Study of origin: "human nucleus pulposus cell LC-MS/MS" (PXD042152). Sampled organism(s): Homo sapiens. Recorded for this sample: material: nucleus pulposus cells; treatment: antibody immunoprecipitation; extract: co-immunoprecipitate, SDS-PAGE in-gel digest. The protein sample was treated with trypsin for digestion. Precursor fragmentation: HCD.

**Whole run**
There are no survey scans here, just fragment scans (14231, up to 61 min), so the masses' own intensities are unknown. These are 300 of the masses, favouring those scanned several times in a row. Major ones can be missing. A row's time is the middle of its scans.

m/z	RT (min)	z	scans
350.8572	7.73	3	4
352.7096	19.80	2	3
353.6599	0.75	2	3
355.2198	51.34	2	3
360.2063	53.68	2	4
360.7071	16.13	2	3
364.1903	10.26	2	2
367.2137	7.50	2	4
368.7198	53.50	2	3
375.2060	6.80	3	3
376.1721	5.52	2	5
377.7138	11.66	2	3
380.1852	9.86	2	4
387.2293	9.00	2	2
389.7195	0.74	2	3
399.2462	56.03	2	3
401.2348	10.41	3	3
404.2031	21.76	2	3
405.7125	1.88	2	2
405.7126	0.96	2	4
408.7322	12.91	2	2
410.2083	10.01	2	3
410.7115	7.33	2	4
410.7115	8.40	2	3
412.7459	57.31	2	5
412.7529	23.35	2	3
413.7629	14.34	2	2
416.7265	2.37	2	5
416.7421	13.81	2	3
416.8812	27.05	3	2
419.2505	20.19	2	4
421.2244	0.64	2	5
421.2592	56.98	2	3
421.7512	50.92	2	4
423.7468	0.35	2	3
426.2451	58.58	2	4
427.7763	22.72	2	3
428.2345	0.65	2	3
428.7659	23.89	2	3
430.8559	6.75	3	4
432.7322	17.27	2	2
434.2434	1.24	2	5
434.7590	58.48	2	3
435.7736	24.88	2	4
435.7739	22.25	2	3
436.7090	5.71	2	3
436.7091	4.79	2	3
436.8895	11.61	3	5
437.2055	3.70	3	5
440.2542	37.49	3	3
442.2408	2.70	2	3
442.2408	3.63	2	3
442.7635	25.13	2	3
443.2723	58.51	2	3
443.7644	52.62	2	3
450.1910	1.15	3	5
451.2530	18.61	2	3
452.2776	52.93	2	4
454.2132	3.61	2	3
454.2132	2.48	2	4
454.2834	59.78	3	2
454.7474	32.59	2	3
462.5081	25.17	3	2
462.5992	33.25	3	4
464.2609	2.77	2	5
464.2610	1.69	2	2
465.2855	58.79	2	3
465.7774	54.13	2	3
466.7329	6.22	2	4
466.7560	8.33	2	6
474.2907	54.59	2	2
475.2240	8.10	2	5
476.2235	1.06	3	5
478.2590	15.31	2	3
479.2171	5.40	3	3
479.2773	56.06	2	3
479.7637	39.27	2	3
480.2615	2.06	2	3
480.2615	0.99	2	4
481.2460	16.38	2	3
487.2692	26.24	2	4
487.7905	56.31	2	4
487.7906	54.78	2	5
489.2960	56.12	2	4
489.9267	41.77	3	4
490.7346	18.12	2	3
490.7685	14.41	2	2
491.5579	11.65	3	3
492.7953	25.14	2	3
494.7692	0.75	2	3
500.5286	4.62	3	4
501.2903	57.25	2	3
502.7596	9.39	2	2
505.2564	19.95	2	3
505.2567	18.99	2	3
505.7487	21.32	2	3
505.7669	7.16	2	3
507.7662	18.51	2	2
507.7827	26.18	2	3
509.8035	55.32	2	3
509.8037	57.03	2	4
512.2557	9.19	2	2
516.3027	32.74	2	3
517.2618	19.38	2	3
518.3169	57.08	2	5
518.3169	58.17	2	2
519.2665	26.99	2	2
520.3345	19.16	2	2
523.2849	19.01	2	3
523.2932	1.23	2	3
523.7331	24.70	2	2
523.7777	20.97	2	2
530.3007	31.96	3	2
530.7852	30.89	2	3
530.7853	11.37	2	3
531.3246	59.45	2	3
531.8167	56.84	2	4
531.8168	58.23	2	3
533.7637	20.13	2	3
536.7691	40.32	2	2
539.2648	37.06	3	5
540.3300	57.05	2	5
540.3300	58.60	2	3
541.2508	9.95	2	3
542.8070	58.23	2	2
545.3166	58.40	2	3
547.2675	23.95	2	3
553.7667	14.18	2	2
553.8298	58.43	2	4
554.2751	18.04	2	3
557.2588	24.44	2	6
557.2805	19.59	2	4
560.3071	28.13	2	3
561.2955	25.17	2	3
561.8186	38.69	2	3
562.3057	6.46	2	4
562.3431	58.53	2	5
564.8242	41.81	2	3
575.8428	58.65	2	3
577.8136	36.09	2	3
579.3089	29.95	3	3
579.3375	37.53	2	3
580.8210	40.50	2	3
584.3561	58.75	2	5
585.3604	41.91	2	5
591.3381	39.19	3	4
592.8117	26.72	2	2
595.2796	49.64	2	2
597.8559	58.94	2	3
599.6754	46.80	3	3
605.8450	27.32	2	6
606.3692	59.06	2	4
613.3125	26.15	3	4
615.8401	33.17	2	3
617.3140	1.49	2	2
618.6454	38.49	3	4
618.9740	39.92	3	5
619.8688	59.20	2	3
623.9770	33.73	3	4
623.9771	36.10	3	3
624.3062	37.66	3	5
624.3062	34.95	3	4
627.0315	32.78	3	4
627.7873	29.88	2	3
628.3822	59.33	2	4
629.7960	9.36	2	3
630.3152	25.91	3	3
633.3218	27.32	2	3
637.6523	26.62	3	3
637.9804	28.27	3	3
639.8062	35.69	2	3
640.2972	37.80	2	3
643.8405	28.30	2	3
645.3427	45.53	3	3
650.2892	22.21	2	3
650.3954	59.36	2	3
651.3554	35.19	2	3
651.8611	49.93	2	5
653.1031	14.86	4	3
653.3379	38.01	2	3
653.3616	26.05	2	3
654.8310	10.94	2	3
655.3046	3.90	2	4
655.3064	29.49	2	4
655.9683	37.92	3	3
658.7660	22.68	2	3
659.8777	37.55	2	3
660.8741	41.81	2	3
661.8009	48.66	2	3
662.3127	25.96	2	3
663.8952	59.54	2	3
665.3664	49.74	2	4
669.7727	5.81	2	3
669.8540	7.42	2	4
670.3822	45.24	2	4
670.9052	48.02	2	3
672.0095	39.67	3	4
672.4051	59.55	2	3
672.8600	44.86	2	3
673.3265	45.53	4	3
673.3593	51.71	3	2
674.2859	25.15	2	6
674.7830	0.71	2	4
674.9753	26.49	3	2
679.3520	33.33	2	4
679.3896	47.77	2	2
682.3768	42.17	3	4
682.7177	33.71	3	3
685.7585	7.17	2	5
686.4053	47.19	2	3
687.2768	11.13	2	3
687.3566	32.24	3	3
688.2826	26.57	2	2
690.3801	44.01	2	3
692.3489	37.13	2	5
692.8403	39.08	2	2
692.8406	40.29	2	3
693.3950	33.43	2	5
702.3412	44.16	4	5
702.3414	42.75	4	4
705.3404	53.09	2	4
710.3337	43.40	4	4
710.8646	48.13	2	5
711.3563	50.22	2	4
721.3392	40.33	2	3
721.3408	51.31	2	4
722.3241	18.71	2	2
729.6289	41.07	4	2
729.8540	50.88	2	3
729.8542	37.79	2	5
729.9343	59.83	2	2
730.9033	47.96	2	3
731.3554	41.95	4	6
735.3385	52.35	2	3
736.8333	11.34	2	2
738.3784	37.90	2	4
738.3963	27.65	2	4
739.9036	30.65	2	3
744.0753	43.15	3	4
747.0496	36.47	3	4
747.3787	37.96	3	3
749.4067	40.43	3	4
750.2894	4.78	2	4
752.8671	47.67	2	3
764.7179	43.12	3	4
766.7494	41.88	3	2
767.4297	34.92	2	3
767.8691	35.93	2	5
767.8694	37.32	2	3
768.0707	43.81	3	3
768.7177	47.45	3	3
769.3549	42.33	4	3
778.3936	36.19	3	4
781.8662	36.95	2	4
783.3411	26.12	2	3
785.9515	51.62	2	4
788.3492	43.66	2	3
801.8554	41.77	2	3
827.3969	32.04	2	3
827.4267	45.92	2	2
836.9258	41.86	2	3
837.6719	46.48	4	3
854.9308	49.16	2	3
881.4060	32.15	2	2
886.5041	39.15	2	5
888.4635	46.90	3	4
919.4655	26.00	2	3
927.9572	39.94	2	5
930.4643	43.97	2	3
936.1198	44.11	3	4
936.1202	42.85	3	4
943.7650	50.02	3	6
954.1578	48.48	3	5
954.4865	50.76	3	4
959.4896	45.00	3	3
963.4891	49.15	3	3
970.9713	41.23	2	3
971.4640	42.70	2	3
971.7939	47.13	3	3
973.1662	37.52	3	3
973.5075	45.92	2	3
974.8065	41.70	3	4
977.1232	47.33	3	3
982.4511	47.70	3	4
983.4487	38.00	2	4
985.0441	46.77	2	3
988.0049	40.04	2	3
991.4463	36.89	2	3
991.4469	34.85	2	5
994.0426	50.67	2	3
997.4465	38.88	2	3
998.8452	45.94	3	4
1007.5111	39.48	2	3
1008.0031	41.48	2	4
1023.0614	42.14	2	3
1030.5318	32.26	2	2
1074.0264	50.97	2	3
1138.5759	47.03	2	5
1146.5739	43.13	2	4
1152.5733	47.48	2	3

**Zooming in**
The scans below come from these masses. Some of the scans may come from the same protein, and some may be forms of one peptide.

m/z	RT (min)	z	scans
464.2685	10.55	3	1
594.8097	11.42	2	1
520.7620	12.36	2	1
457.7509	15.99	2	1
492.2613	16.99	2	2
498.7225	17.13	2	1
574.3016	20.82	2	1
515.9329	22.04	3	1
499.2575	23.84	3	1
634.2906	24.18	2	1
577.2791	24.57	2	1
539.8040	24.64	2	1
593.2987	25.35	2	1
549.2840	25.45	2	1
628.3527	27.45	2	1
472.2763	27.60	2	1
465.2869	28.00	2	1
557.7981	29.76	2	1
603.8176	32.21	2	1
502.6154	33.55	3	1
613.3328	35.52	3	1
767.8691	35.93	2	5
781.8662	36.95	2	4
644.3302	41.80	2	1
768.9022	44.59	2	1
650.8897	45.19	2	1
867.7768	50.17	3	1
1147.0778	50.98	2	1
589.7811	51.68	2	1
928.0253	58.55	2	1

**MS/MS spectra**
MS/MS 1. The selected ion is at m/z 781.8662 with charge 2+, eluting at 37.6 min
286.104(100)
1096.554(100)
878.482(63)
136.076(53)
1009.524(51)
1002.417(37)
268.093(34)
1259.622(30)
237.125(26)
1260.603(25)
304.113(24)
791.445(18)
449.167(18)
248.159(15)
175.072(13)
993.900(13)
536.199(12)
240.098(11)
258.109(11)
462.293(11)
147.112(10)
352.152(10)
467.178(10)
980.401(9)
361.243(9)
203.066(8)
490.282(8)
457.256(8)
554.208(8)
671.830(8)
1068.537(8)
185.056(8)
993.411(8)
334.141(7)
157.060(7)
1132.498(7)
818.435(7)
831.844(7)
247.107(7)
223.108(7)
Sequence: DSTYSMSS(+27.99)TLTLTK
Confidence: 70%
Alternative assignments: DSTYSMSST(+27.99)LTLTK (10%); DSTYSMSSTLT(+27.99)LTK (5%)
The site of the modification is ambiguous.
Marked peaks for the leading candidate: 147.112 [y1], 248.159 [y2], 361.243 [y3], 462.293 [y4], 791.445 [y7], 878.482 [y8], 1009.524 [y9], 1096.554 [y10], 1259.622 [y11], 203.066 [b2], 304.113 [b3], 467.178 [b4], 554.208 [b5], 671.830 [y12-H2O++], 185.056 [b2-H2O], 286.104 [b3-H2O], 449.167 [b4-H2O], 536.199 [b5-H2O], 175.072 [a2], 334.141 [int(STY-H2O)], 352.152 [int(STY)], 136.076 [imm Y]

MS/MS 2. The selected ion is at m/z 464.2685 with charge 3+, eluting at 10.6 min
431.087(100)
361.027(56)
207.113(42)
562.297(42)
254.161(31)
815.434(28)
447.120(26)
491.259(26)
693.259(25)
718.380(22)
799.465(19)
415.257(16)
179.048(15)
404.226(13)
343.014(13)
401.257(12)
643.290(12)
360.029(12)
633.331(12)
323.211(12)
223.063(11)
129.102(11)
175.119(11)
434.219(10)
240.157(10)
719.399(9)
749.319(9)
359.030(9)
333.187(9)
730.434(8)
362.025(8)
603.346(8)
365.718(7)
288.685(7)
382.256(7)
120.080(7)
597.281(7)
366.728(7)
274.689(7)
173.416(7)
Sequence: RPKPPPGVASASAR
Confidence: 99%
Alternative assignments: -
Marked peaks: 175.119 [y1], 333.187 [y3], 404.226 [y4], 491.259 [y5], 562.297 [y6], 718.380 [y8], 815.434 [y9], 254.161 [b2], 382.256 [b3], 240.157 [b4++], 288.685 [b5++], 730.434 [b7], 365.718 [b7++], 415.257 [b8++], 323.211 [int(PKP)]

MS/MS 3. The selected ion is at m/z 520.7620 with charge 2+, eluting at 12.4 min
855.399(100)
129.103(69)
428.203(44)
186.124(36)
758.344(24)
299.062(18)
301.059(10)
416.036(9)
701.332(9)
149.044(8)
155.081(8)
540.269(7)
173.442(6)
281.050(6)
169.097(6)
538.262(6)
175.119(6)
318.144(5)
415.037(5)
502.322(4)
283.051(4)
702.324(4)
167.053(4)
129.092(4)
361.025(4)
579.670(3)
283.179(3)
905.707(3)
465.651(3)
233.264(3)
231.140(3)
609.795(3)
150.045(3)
Sequence: GKPGYFSER
Confidence: 99%
Alternative assignments: -
Marked peaks: 175.119 [y1], 538.262 [y4], 701.332 [y5], 758.344 [y6], 855.399 [y7], 428.203 [y7++], 186.124 [b2], 283.179 [b3], 169.097 [b2-NH3], 155.081 [int(PG)], 318.144 [int(PGY)]

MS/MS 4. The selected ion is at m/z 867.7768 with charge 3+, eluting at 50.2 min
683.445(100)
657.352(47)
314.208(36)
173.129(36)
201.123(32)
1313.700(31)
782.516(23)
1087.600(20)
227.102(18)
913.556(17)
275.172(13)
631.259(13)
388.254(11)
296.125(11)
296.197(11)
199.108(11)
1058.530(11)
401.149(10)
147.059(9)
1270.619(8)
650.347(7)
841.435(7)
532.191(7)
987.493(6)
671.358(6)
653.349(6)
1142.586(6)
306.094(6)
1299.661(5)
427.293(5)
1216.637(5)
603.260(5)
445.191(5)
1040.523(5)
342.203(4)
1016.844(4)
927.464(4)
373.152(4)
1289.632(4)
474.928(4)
Sequence: SILIDESTQATEPEC(+71.04)MVPVVLGAK
Confidence: 90%
Alternative assignments: -
Marked peaks: 275.172 [y3], 388.254 [y4], 683.445 [y7], 782.516 [y8], 913.556 [y9], 1087.600 [y10], 1216.637 [y11], 1313.700 [y12], 657.352 [y12++], 201.123 [b2], 314.208 [b3], 427.293 [b4], 671.358 [b6], 987.493 [b9], 1058.530 [b10], 296.197 [b3-H2O], 653.349 [b6-H2O], 841.435 [b8-H2O], 1040.523 [b10-H2O], 1270.619 [b12-H2O], 173.129 [a2], 199.108 [int(EP-CO)], 227.102 [int(EP)], 306.094 [int(C(+71.04)M)], 342.203 [int(LID)], 401.149 [int(PEC(+71.04))], 445.191 [int(IDES)], 532.191 [int(PEC(+71.04)M)], 631.259 [int(PEC(+71.04)MV)]

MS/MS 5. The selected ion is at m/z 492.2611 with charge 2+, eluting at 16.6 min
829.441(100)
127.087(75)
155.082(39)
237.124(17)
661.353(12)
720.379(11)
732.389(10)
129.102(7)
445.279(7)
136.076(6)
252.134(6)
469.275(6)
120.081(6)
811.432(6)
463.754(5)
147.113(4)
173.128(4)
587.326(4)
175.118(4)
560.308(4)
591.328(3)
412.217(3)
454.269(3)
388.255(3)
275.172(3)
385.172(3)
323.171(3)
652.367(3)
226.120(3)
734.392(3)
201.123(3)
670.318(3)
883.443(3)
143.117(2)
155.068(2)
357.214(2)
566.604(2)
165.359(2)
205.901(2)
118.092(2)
Sequence: GPPATDGLGAK
Confidence: 99%
Alternative assignments: -
Marked peaks: 147.113 [y1], 275.172 [y3], 388.255 [y4], 445.279 [y5], 560.308 [y6], 661.353 [y7], 732.389 [y8], 829.441 [y9], 463.754 [y10++], 155.082 [b2], 252.134 [b3], 323.171 [b4], 129.102 [y1-H2O], 201.123 [y2-NH3], 811.432 [y9-H2O], 127.087 [a2], 385.172 [int(PATD)]

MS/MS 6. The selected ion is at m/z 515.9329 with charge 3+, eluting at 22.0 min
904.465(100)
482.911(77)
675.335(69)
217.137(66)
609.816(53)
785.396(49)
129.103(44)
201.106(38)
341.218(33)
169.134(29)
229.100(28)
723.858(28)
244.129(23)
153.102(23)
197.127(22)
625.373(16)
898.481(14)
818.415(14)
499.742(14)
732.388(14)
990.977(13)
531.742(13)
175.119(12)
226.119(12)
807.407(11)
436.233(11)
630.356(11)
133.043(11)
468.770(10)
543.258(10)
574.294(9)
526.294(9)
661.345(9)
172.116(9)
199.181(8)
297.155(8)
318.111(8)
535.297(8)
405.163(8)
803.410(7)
Sequence: VPMADKPGNTVNFR
Confidence: 99%
Alternative assignments: -
Marked peaks: 175.119 [y1], 436.233 [y3], 535.297 [y4], 807.407 [y7], 904.465 [y8], 574.294 [y10++], 609.816 [y11++], 675.335 [y12++], 723.858 [y13++], 482.911 [y13+++], 197.127 [b2], 169.134 [a2], 318.111 [int(MAD)], 543.258 [int(PMADK)]
Likely interfering peptide: MLC(+57.02)VNAPPK (2+), giving 341.218 [y3], 405.163 [b3], 526.294 [y5], 785.396 [y7], 898.481 [y8]

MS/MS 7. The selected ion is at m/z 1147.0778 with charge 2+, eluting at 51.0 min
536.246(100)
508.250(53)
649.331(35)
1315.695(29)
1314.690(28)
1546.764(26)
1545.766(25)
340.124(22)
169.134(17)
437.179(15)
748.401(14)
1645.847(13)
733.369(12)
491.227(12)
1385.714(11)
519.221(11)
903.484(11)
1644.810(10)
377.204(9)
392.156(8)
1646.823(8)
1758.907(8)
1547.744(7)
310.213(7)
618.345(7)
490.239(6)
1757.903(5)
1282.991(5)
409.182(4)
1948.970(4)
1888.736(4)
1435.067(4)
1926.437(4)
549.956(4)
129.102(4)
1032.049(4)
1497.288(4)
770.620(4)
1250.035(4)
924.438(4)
Sequence: (-17.03)-QGNGPVLVC(+57.02)APSNIAVDQLTEK
Confidence: 99%
Alternative assignments: -
Marked peaks: 377.204 [y3], 618.345 [y5], 733.369 [y6], 903.484 [y8], 1314.690 [y12], 1385.714 [y13], 1545.766 [y14], 1644.810 [y15], 1757.903 [y16], 340.124 [b4], 437.179 [b5], 536.246 [b6], 649.331 [b7], 748.401 [b8], 129.102 [y1-H2O], 519.221 [b6-NH3], 409.182 [a5], 508.250 [a6], 310.213 [int(PVL)], 1315.695 [y12 isotope], 1546.764 [y14 isotope], 1758.907 [y16 isotope]

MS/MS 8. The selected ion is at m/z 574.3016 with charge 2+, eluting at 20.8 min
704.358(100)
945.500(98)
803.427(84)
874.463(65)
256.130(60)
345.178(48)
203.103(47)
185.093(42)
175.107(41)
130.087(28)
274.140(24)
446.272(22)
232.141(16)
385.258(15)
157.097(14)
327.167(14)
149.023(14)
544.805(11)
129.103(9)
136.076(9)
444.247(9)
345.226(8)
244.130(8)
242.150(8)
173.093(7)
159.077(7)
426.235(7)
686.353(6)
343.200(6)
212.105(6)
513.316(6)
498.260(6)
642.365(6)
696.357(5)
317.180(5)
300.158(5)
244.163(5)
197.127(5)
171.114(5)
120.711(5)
Sequence: TTAAVEETIGR
Confidence: 99%
Alternative assignments: -
Marked peaks: 232.141 [y2], 345.226 [y3], 446.272 [y4], 704.358 [y6], 803.427 [y7], 874.463 [y8], 945.500 [y9], 203.103 [b2], 274.140 [b3], 345.178 [b4], 444.247 [b5], 686.353 [y6-H2O], 185.093 [b2-H2O], 256.130 [b3-H2O], 327.167 [b4-H2O], 426.235 [b5-H2O], 175.107 [a2], 317.180 [a4], 171.114 [int(AV)], 173.093 [int(TA)], 242.150 [int(AAV)], 244.130 [int(TAA)], 300.158 [int(AVE)], 343.200 [int(TAAV)]

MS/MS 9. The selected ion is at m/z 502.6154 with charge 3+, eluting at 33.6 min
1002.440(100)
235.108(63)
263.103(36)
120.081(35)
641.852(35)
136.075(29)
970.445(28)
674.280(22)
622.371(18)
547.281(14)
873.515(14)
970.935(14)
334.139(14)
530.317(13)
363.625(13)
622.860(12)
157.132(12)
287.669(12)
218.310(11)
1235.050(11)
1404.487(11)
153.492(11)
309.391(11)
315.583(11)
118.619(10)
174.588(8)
Sequence: DFAISVVVKPSSTR
Confidence: 90%
Alternative assignments: -
Marked peaks: 547.281 [y5], 873.515 [y8], 530.317 [y10++], 622.371 [y12++], 263.103 [b2], 334.139 [b3], 235.108 [a2], 120.081 [imm F]

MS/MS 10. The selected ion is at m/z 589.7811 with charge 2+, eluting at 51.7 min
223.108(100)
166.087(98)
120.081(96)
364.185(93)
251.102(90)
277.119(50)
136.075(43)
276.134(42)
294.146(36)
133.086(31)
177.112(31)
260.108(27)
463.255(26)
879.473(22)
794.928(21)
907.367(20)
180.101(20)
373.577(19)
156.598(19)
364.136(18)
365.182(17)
Sequence: SYLVQYMQF
Confidence: 99%
Alternative assignments: -
Marked peaks: 166.087 [y1], 294.146 [y2], 251.102 [b2], 364.185 [b3], 463.255 [b4], 276.134 [y2-H2O], 277.119 [y2-NH3], 223.108 [a2], 260.108 [int(MQ)], 120.081 [imm F], 136.075 [imm Y]

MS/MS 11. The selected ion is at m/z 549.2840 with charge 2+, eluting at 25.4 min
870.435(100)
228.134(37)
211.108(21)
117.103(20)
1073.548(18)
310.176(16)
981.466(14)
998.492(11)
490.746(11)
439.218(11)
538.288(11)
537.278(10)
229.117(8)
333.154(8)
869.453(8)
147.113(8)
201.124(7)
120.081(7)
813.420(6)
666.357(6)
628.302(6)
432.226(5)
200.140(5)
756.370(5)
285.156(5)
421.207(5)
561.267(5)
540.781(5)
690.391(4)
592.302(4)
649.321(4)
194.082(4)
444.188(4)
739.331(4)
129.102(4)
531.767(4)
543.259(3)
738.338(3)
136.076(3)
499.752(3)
Sequence: VQGFQVEYK
Confidence: 99%
Alternative assignments: -
Marked peaks: 147.113 [y1], 310.176 [y2], 439.218 [y3], 538.288 [y4], 666.357 [y5], 813.420 [y6], 870.435 [y7], 998.492 [y8], 499.752 [y8++], 228.134 [b2], 285.156 [b3], 432.226 [b4], 129.102 [y1-H2O], 421.207 [y3-H2O], 649.321 [y5-NH3], 981.466 [y8-NH3], 490.746 [y8-H2O++], 211.108 [b2-NH3], 543.259 [b5-NH3], 200.140 [a2], 540.781 [precursor-NH3++], 201.124 [int(VE-CO)], 229.117 [int(VE)], 333.154 [int(QGF)], 120.081 [imm F], 136.076 [imm Y]

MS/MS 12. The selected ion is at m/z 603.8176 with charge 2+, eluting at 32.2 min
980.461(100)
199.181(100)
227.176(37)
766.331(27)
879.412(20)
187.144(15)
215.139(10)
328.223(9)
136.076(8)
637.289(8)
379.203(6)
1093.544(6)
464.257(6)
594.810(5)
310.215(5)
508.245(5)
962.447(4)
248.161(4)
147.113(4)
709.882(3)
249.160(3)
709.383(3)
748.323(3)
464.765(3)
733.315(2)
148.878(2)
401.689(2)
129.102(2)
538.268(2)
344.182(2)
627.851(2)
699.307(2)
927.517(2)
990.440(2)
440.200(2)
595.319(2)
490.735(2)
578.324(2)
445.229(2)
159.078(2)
Sequence: LITLEEEMTK
Confidence: 99%
Alternative assignments: -
Marked peaks: 147.113 [y1], 248.161 [y2], 379.203 [y3], 508.245 [y4], 637.289 [y5], 766.331 [y6], 879.412 [y7], 980.461 [y8], 490.735 [y8++], 1093.544 [y9], 227.176 [b2], 328.223 [b3], 129.102 [y1-H2O], 748.323 [y6-H2O], 962.447 [y8-H2O], 538.268 [y9-H2O++], 310.215 [b3-H2O], 199.181 [a2], 594.810 [precursor-H2O++], 187.144 [int(IT-CO)], 215.139 [int(IT)], 344.182 [int(TLE)]

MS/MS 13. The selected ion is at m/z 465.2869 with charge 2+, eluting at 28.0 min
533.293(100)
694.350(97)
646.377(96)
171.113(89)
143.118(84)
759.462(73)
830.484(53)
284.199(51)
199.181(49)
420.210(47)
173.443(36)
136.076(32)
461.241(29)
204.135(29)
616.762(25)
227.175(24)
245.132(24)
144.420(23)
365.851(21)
Sequence: VAIIITDGK
Confidence: 70%
Alternative assignments: IGILITDGK (25%)
The evidence is split between these peptides.
Marked peaks for the leading candidate: 204.135 [y2], 420.210 [y4], 533.293 [y5], 646.377 [y6], 759.462 [y7], 171.113 [b2], 284.199 [b3], 143.118 [a2], 199.181 [int(II-CO)], 227.175 [int(II)]

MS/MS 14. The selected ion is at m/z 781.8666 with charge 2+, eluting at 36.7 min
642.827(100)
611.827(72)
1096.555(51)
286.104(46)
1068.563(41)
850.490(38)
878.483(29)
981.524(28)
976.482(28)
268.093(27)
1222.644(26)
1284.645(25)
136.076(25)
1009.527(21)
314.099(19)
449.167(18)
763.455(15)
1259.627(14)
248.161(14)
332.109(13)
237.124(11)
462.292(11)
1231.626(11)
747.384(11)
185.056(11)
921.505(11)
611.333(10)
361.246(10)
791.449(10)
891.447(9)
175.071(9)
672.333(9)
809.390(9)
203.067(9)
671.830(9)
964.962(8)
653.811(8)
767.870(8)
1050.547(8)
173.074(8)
Sequence: DST(+27.99)YSMSSTLTLTK
Confidence: 50%
Alternative assignments: DSTYS(+27.99)MSSTLTLTK (20%); DSTYSMS(+27.99)STLTLTK (10%)
The site of the modification is ambiguous.
Marked peaks for the leading candidate: 248.161 [y2], 361.246 [y3], 462.292 [y4], 763.455 [y7], 850.490 [y8], 981.524 [y9], 1068.563 [y10], 1231.626 [y11], 203.067 [b2], 332.109 [b3], 1050.547 [y10-H2O], 671.830 [y12-H2O++], 185.056 [b2-H2O], 314.099 [b3-H2O], 175.071 [a2], 136.076 [imm Y], 672.333 [y12-H2O++ isotope]

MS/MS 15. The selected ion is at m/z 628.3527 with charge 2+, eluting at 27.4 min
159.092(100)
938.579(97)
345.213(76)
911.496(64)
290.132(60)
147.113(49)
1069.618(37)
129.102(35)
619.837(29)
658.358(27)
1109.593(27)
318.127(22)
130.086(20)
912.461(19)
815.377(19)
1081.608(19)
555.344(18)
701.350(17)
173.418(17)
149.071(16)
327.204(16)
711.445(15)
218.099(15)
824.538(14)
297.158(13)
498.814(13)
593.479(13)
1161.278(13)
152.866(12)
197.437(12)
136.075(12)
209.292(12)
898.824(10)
Sequence: WMNIRPLPTK
Confidence: 99%
Alternative assignments: -
Marked peaks: 147.113 [y1], 345.213 [y3], 555.344 [y5], 711.445 [y6], 824.538 [y7], 938.579 [y8], 1069.618 [y9], 318.127 [b2], 701.350 [b5], 911.496 [b7], 1109.593 [b9], 129.102 [y1-H2O], 130.086 [y1-NH3], 327.204 [y3-H2O], 290.132 [a2], 619.837 [precursor-NH3++], 159.092 [imm W]

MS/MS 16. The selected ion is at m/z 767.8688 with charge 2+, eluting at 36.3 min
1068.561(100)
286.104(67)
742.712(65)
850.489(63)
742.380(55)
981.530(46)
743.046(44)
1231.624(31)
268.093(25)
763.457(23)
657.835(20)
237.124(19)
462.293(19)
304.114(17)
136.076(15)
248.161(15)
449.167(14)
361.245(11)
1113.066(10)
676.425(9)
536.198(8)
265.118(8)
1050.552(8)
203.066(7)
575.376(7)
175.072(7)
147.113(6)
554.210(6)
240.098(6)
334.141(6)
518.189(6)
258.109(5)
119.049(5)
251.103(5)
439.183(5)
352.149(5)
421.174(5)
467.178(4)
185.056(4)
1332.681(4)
Sequence: DSTYSMSSTLTLTK
Confidence: 99%
Alternative assignments: -
Marked peaks: 147.113 [y1], 248.161 [y2], 361.245 [y3], 462.293 [y4], 575.376 [y5], 676.425 [y6], 763.457 [y7], 850.489 [y8], 981.530 [y9], 1068.561 [y10], 1231.624 [y11], 1332.681 [y12], 203.066 [b2], 304.114 [b3], 467.178 [b4], 554.210 [b5], 1050.552 [y10-H2O], 657.835 [y12-H2O++], 185.056 [b2-H2O], 286.104 [b3-H2O], 449.167 [b4-H2O], 536.198 [b5-H2O], 175.072 [a2], 439.183 [a4], 237.124 [int(TY-CO)], 251.103 [int(YS)], 265.118 [int(TY)], 334.141 [int(STY-H2O)], 352.149 [int(STY)], 136.076 [imm Y]

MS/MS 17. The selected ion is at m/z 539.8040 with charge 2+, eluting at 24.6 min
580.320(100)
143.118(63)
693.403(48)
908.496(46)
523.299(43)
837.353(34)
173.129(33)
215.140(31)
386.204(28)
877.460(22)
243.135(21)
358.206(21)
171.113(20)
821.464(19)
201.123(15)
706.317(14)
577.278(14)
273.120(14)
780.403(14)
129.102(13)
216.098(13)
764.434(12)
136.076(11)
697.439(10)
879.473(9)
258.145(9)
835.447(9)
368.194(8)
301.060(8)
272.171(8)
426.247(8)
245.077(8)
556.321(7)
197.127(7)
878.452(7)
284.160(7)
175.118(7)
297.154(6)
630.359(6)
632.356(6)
Sequence: GISGAIGPPGPR
Confidence: 99%
Alternative assignments: -
Marked peaks: 175.118 [y1], 272.171 [y2], 426.247 [y4], 523.299 [y5], 580.320 [y6], 693.403 [y7], 764.434 [y8], 821.464 [y9], 908.496 [y10], 171.113 [b2], 258.145 [b3], 386.204 [b5], 297.154 [b4-H2O], 368.194 [b5-H2O], 143.118 [a2], 358.206 [a5], 173.129 [int(IS-CO)], 201.123 [int(IS)], 216.098 [int(SGA)]

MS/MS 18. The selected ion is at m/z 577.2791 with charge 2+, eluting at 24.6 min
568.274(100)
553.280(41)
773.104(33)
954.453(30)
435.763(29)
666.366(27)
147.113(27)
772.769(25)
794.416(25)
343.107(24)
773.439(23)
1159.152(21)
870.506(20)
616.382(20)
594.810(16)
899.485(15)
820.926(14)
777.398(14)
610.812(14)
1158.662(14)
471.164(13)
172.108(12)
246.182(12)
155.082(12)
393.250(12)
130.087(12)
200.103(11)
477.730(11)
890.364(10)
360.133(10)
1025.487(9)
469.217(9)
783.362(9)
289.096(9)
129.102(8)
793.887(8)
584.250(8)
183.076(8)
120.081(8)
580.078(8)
Sequence: QAC(+57.02)QIC(+57.02)FVK
Confidence: 99%
Alternative assignments: -
Marked peaks: 147.113 [y1], 246.182 [y2], 393.250 [y3], 553.280 [y4], 666.366 [y5], 794.416 [y6], 954.453 [y7], 477.730 [y7++], 1025.487 [y8], 200.103 [b2], 360.133 [b3], 129.102 [y1-H2O], 130.087 [y1-NH3], 777.398 [y6-NH3], 469.217 [y7-NH3++], 183.076 [b2-NH3], 343.107 [b3-NH3], 471.164 [b4-NH3], 584.250 [b5-NH3], 890.364 [b7-H2O], 172.108 [a2], 568.274 [precursor-H2O++], 289.096 [int(C(+57.02)Q)], 120.081 [imm F]

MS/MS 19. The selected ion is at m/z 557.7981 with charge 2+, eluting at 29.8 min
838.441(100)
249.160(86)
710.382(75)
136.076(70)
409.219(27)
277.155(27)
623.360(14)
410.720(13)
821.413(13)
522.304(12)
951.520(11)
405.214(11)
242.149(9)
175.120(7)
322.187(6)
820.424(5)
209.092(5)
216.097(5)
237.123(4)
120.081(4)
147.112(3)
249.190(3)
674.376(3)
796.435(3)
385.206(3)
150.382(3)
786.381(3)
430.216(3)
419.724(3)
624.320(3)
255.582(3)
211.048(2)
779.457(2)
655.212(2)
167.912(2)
Sequence: YLQSTISFR
Confidence: 99%
Alternative assignments: -
Marked peaks: 175.120 [y1], 322.187 [y2], 409.219 [y3], 522.304 [y4], 710.382 [y6], 838.441 [y7], 419.724 [y7++], 951.520 [y8], 277.155 [b2], 405.214 [b3], 820.424 [y7-H2O], 821.413 [y7-NH3], 410.720 [y7-H2O++], 249.160 [a2], 216.097 [int(QS)], 242.149 [int(LQ)], 120.081 [imm F], 136.076 [imm Y]

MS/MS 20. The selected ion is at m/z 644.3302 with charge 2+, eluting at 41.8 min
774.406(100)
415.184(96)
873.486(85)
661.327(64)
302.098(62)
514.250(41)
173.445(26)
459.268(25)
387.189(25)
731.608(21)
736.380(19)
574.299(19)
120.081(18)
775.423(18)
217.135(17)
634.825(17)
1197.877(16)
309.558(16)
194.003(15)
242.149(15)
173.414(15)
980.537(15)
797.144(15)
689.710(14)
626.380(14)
Sequence: unknown

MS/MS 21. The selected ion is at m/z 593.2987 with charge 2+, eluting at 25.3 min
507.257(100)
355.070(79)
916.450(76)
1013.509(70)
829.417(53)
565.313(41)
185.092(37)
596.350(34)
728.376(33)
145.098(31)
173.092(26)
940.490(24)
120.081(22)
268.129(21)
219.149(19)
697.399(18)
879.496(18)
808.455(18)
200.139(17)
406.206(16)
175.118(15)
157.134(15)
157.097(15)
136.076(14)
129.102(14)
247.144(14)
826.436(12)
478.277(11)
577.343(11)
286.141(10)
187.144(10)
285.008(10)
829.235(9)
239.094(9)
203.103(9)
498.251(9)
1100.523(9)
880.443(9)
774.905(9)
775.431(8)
Sequence: ATPSTYSGVFR
Confidence: 99%
Alternative assignments: -
Marked peaks: 175.118 [y1], 478.277 [y4], 565.313 [y5], 728.376 [y6], 829.417 [y7], 916.450 [y8], 1013.509 [y9], 507.257 [y9++], 173.092 [b2], 406.206 [y7-H2O++], 498.251 [y9-H2O++], 145.098 [a2], 129.102 [int(GV-CO)], 157.097 [int(GV)], 185.092 [int(PS)], 219.149 [int(VF-CO)], 247.144 [int(VF)], 268.129 [int(TPS-H2O)], 286.141 [int(TPS)], 120.081 [imm F], 136.076 [imm Y]

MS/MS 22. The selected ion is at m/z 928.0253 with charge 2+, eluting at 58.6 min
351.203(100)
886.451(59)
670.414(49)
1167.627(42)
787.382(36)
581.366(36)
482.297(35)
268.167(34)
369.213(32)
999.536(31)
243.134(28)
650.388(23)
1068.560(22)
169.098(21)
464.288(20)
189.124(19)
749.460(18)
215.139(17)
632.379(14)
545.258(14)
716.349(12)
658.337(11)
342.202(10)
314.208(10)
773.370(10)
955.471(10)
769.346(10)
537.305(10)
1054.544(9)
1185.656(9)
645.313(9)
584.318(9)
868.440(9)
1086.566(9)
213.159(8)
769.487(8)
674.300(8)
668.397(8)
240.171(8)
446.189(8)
Sequence: IEVSTDAAVLSVPAVTLVA
Confidence: 99%
Alternative assignments: -
Marked peaks: 189.124 [y2], 670.414 [y7], 769.487 [y8], 243.134 [b2], 342.202 [b3], 645.313 [b6], 716.349 [b7], 787.382 [b8], 886.451 [b9], 999.536 [b10], 1086.566 [b11], 1185.656 [b12], 868.440 [b9-H2O], 1068.560 [b11-H2O], 1167.627 [b12-H2O], 215.139 [a2], 314.208 [a3], 169.098 [int(PA)], 213.159 [int(VL)], 268.167 [int(VPA)], 369.213 [int(PAVT)], 482.297 [int(PAVTL)], 581.366 [int(PAVTLV)]

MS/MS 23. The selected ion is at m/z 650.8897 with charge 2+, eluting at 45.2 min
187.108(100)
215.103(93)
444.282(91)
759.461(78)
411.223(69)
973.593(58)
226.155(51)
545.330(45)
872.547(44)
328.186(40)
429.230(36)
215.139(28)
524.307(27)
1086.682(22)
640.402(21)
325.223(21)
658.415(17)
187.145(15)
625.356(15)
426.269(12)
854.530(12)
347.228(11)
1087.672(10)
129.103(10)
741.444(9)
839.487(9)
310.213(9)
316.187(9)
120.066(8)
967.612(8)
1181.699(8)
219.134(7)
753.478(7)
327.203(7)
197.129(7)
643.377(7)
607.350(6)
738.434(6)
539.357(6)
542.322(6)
Sequence: DVLTITLTPKVT
Confidence: 99%
Alternative assignments: -
Marked peaks: 120.066 [y1], 219.134 [y2], 347.228 [y3], 444.282 [y4], 545.330 [y5], 658.415 [y6], 759.461 [y7], 872.547 [y8], 973.593 [y9], 1086.682 [y10], 215.103 [b2], 328.186 [b3], 429.230 [b4], 542.322 [b5], 426.269 [y4-H2O], 640.402 [y6-H2O], 741.444 [y7-H2O], 854.530 [y8-H2O], 411.223 [b4-H2O], 524.307 [b5-H2O], 625.356 [b6-H2O], 738.434 [b7-H2O], 839.487 [b8-H2O], 187.108 [a2], 187.145 [int(LT-CO)], 197.129 [int(LT-H2O)], 215.139 [int(LT)], 226.155 [int(PK)], 316.187 [int(TIT)], 325.223 [int(PKV)], 327.203 [int(TPK)]

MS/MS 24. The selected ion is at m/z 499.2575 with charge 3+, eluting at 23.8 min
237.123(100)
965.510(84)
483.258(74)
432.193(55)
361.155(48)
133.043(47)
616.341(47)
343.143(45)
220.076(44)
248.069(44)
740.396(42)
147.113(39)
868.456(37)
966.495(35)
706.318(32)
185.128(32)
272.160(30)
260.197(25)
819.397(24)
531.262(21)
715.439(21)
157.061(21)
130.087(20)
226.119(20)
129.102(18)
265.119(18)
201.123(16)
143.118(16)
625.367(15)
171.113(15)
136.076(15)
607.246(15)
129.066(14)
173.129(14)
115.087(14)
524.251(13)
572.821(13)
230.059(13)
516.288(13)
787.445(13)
Sequence: C(+57.02)SLAVPQDEHVIK
Confidence: 99%
Alternative assignments: -
Marked peaks: 147.113 [y1], 260.197 [y2], 625.367 [y5], 740.396 [y6], 868.456 [y7], 965.510 [y8], 483.258 [y8++], 248.069 [b2], 361.155 [b3], 432.193 [b4], 531.262 [b5], 129.102 [y1-H2O], 130.087 [y1-NH3], 616.341 [y11-NH3++], 230.059 [b2-H2O], 343.143 [b3-H2O], 133.043 [a1], 220.076 [a2], 143.118 [int(AV-CO)], 171.113 [int(AV)], 173.129 [int(SL-CO)], 185.128 [int(LA)], 201.123 [int(SL)], 226.119 [int(PQ)], 272.160 [int(SLA)], 607.246 [int(PQDEH)], 706.318 [int(PQDEHV)]

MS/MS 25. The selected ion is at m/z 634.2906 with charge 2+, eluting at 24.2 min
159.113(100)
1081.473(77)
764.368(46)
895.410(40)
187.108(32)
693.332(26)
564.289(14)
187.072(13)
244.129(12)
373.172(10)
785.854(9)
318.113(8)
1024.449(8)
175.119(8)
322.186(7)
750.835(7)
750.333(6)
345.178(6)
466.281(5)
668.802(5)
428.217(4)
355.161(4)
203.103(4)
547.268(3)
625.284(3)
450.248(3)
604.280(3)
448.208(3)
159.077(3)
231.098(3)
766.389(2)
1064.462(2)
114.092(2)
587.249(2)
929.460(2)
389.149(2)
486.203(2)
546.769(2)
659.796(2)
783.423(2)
Sequence: not identified

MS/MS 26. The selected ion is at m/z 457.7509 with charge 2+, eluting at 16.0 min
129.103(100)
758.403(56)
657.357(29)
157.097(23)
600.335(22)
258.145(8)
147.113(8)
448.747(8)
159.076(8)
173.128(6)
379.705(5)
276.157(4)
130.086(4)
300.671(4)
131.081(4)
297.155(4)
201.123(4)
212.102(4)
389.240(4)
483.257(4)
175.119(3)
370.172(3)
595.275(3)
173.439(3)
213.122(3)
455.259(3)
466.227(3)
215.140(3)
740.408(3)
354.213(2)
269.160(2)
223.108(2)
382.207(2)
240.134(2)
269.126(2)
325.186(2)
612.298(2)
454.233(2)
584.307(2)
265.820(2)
Sequence: GVTGPNIEK
Confidence: 99%
Alternative assignments: -
Marked peaks: 147.113 [y1], 276.157 [y2], 389.240 [y3], 600.335 [y5], 300.671 [y5++], 657.357 [y6], 758.403 [y7], 379.705 [y7++], 157.097 [b2], 258.145 [b3], 130.086 [y1-NH3], 240.134 [b3-H2O], 297.155 [b4-H2O], 129.103 [a2], 448.747 [precursor-H2O++], 131.081 [int(TG-CO)], 159.076 [int(TG)], 173.128 [int(VT-CO)], 201.123 [int(VT)], 212.102 [int(PN)], 269.126 [int(GPN)], 325.186 [int(PNI)], 370.172 [int(TGPN)], 382.207 [int(GPNI)], 454.233 [int(PNIE)]

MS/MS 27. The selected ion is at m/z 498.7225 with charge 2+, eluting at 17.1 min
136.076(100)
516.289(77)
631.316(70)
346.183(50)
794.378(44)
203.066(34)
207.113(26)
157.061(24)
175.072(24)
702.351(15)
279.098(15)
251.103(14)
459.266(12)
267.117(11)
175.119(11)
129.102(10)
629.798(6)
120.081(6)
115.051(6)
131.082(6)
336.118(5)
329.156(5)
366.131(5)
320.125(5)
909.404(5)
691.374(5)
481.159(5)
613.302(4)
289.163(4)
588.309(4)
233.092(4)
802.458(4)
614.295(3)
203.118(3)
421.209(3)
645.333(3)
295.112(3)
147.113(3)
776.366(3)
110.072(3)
Sequence: SDYDGIGNR
Confidence: 99%
Alternative assignments: -
Marked peaks: 175.119 [y1], 289.163 [y2], 346.183 [y3], 459.266 [y4], 516.289 [y5], 631.316 [y6], 794.378 [y7], 909.404 [y8], 203.066 [b2], 366.131 [b3], 481.159 [b4], 329.156 [y3-NH3], 613.302 [y6-H2O], 614.295 [y6-NH3], 776.366 [y7-H2O], 175.072 [a2], 251.103 [int(DY-CO)], 279.098 [int(DY)], 336.118 [int(YDG)], 136.076 [imm Y]

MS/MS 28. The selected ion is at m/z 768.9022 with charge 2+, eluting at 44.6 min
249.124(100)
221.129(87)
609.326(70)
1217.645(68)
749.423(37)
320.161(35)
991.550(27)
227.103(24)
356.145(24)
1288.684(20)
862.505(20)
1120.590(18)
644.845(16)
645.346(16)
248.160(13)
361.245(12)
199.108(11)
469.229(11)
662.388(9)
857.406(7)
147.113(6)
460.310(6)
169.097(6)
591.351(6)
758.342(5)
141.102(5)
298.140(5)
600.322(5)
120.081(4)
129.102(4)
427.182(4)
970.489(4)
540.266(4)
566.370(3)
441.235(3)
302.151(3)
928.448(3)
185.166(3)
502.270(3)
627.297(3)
Sequence: TFAPEEISAMVLTK
Confidence: 99%
Alternative assignments: -
Marked peaks: 147.113 [y1], 248.160 [y2], 361.245 [y3], 460.310 [y4], 591.351 [y5], 662.388 [y6], 749.423 [y7], 862.505 [y8], 991.550 [y9], 1120.590 [y10], 1217.645 [y11], 609.326 [y11++], 1288.684 [y12], 644.845 [y12++], 249.124 [b2], 320.161 [b3], 129.102 [y1-H2O], 600.322 [y11-H2O++], 302.151 [b3-H2O], 857.406 [b8-H2O], 928.448 [b9-H2O], 221.129 [a2], 141.102 [int(AP-CO)], 169.097 [int(AP)], 199.108 [int(PE-CO)], 227.103 [int(PE)], 298.140 [int(APE)], 356.145 [int(PEE)], 427.182 [int(APEE)], 469.229 [int(PEEI)], 627.297 [int(PEEISA)], 120.081 [imm F], 645.346 [y12++ isotope]

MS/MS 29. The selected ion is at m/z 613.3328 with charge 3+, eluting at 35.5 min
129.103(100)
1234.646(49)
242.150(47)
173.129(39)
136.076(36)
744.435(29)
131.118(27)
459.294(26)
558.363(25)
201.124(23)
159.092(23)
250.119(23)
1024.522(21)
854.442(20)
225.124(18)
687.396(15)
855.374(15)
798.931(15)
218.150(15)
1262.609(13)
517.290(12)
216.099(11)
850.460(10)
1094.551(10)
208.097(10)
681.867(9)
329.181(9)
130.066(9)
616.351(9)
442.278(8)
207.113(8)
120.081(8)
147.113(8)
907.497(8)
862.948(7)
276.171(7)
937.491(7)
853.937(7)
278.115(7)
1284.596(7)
Sequence: IQSFKPETYWVLQAK
Confidence: 99%
Alternative assignments: -
Marked peaks: 147.113 [y1], 218.150 [y2], 459.294 [y4], 558.363 [y5], 744.435 [y6], 907.497 [y7], 1234.646 [y10], 681.867 [y11++], 798.931 [y13++], 862.948 [y14++], 242.150 [b2], 329.181 [b3], 1094.551 [b9], 129.103 [y1-H2O], 201.124 [y2-NH3], 853.937 [y14-H2O++], 854.442 [y14-NH3++], 225.124 [b2-NH3], 1262.609 [b10-H2O], 216.099 [int(QS)], 276.171 [int(FK)], 120.081 [imm F], 136.076 [imm Y], 159.092 [imm W]

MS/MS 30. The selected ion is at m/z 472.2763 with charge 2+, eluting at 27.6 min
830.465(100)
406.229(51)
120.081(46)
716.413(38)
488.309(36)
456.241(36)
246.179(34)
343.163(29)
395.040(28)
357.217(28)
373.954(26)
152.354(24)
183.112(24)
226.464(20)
Sequence: INDIIEVK
Confidence: 99%
Alternative assignments: -
Marked peaks: 246.179 [y2], 488.309 [y4], 716.413 [y6], 830.465 [y7], 343.163 [b3], 456.241 [b4], 357.217 [y3-H2O]

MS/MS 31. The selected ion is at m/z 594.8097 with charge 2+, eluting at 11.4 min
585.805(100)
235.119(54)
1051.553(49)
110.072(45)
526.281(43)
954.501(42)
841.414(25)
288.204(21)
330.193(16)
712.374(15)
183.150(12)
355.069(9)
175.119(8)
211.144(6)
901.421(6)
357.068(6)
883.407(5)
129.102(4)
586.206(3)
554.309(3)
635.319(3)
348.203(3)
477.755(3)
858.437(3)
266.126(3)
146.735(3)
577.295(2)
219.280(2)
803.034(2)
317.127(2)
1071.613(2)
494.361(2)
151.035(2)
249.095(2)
Sequence: HPLEGTHELR
Confidence: 99%
Alternative assignments: -
Marked peaks: 175.119 [y1], 288.204 [y2], 554.309 [y4], 712.374 [y6], 841.414 [y7], 954.501 [y8], 477.755 [y8++], 1051.553 [y9], 526.281 [y9++], 235.119 [b2], 348.203 [b3], 635.319 [b6], 901.421 [b8], 330.193 [b3-H2O], 883.407 [b8-H2O], 585.805 [precursor-H2O++], 183.150 [int(PL-CO)], 211.144 [int(PL)], 110.072 [imm H]

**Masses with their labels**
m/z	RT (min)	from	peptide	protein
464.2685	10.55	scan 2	RPKPPPGVASASAR	ZBTB47
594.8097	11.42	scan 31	HPLEGTHELR	ZC3H7A
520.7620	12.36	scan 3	GKPGYFSER	DDX3Y
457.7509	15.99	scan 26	GVTGPNIEK	a variant or close relative of SPATS2L
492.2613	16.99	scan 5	GPPATDGLGAK	ZBTB47
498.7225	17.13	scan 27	SDYDGIGNR	DDX3Y
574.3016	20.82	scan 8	TTAAVEETIGR	AKAP9
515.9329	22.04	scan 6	VPMADKPGNTVNFR	EIF4G3
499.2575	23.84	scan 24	C(+57.02)SLAVPQDEHVIK	ZC3H7A
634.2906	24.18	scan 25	no label	-
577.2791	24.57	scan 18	QAC(+57.02)QIC(+57.02)FVK	ZC3H7A
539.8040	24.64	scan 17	GISGAIGPPGPR	COL12A1
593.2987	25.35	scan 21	ATPSTYSGVFR	PRRC2A
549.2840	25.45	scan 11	VQGFQVEYK	STAU1
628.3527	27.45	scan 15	WMNIRPLPTK	ZC3H7A
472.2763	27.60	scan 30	INDIIEVK	MYO1D
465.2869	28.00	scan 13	VAIIITDGK (uncertain)	COL12A1, if the peptide is right
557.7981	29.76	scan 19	YLQSTISFR	TOP3B
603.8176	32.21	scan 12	LITLEEEMTK	P4HB
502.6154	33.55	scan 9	DFAISVVVKPSSTR	COL15A1
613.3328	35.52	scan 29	IQSFKPETYWVLQAK	TOP3B
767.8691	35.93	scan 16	DSTYSMSSTLTLTK	-
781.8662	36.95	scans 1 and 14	DSTYSMSS(+27.99)TLTLTK (site uncertain)	-
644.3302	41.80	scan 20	no label	-
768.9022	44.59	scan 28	TFAPEEISAMVLTK	HSPA5
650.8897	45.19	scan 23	DVLTITLTPKVT	-
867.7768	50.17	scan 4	SILIDESTQATEPEC(+71.04)MVPVVLGAK	UPF1
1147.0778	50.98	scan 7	(-17.03)-QGNGPVLVC(+57.02)APSNIAVDQLTEK	UPF1
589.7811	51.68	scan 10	SYLVQYMQF	UPF1
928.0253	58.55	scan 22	IEVSTDAAVLSVPAVTLVA	SPATS2L

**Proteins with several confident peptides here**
- Scans 2 and 5: 2 peptides of Zinc finger and BTB domain-containing protein 47 (ZBTB47, Q9UFB7). These scans cover residues 403-427 of its 747 residues.
- Scans 3 and 27: 2 peptides of ATP-dependent RNA helicase DDX3Y (DDX3Y, O15523). These scans cover residues 79-87 and 101-109 of its 660 residues.
- Scans 4, 7 and 10: 3 peptides of Regulator of nonsense transcripts 1 (UPF1, Q92900). These scans cover residues 523-544, 643-666 and 812-820 of its 1129 residues.
- Scans 15, 18, 24 and 31: 4 peptides of Zinc finger CCCH domain-containing protein 7A (ZC3H7A, Q8IWR0). These scans cover residues 149-161, 434-452 and 756-765 of its 971 residues.
- Scans 19 and 29: 2 peptides of DNA topoisomerase 3-beta-1 (TOP3B, O95985). These scans cover residues 232-246 and 426-434 of its 862 residues.
- Scans 22 and 26: 2 peptides of SPATS2-like protein (SPATS2L, Q9NUQ6) or of its close relatives.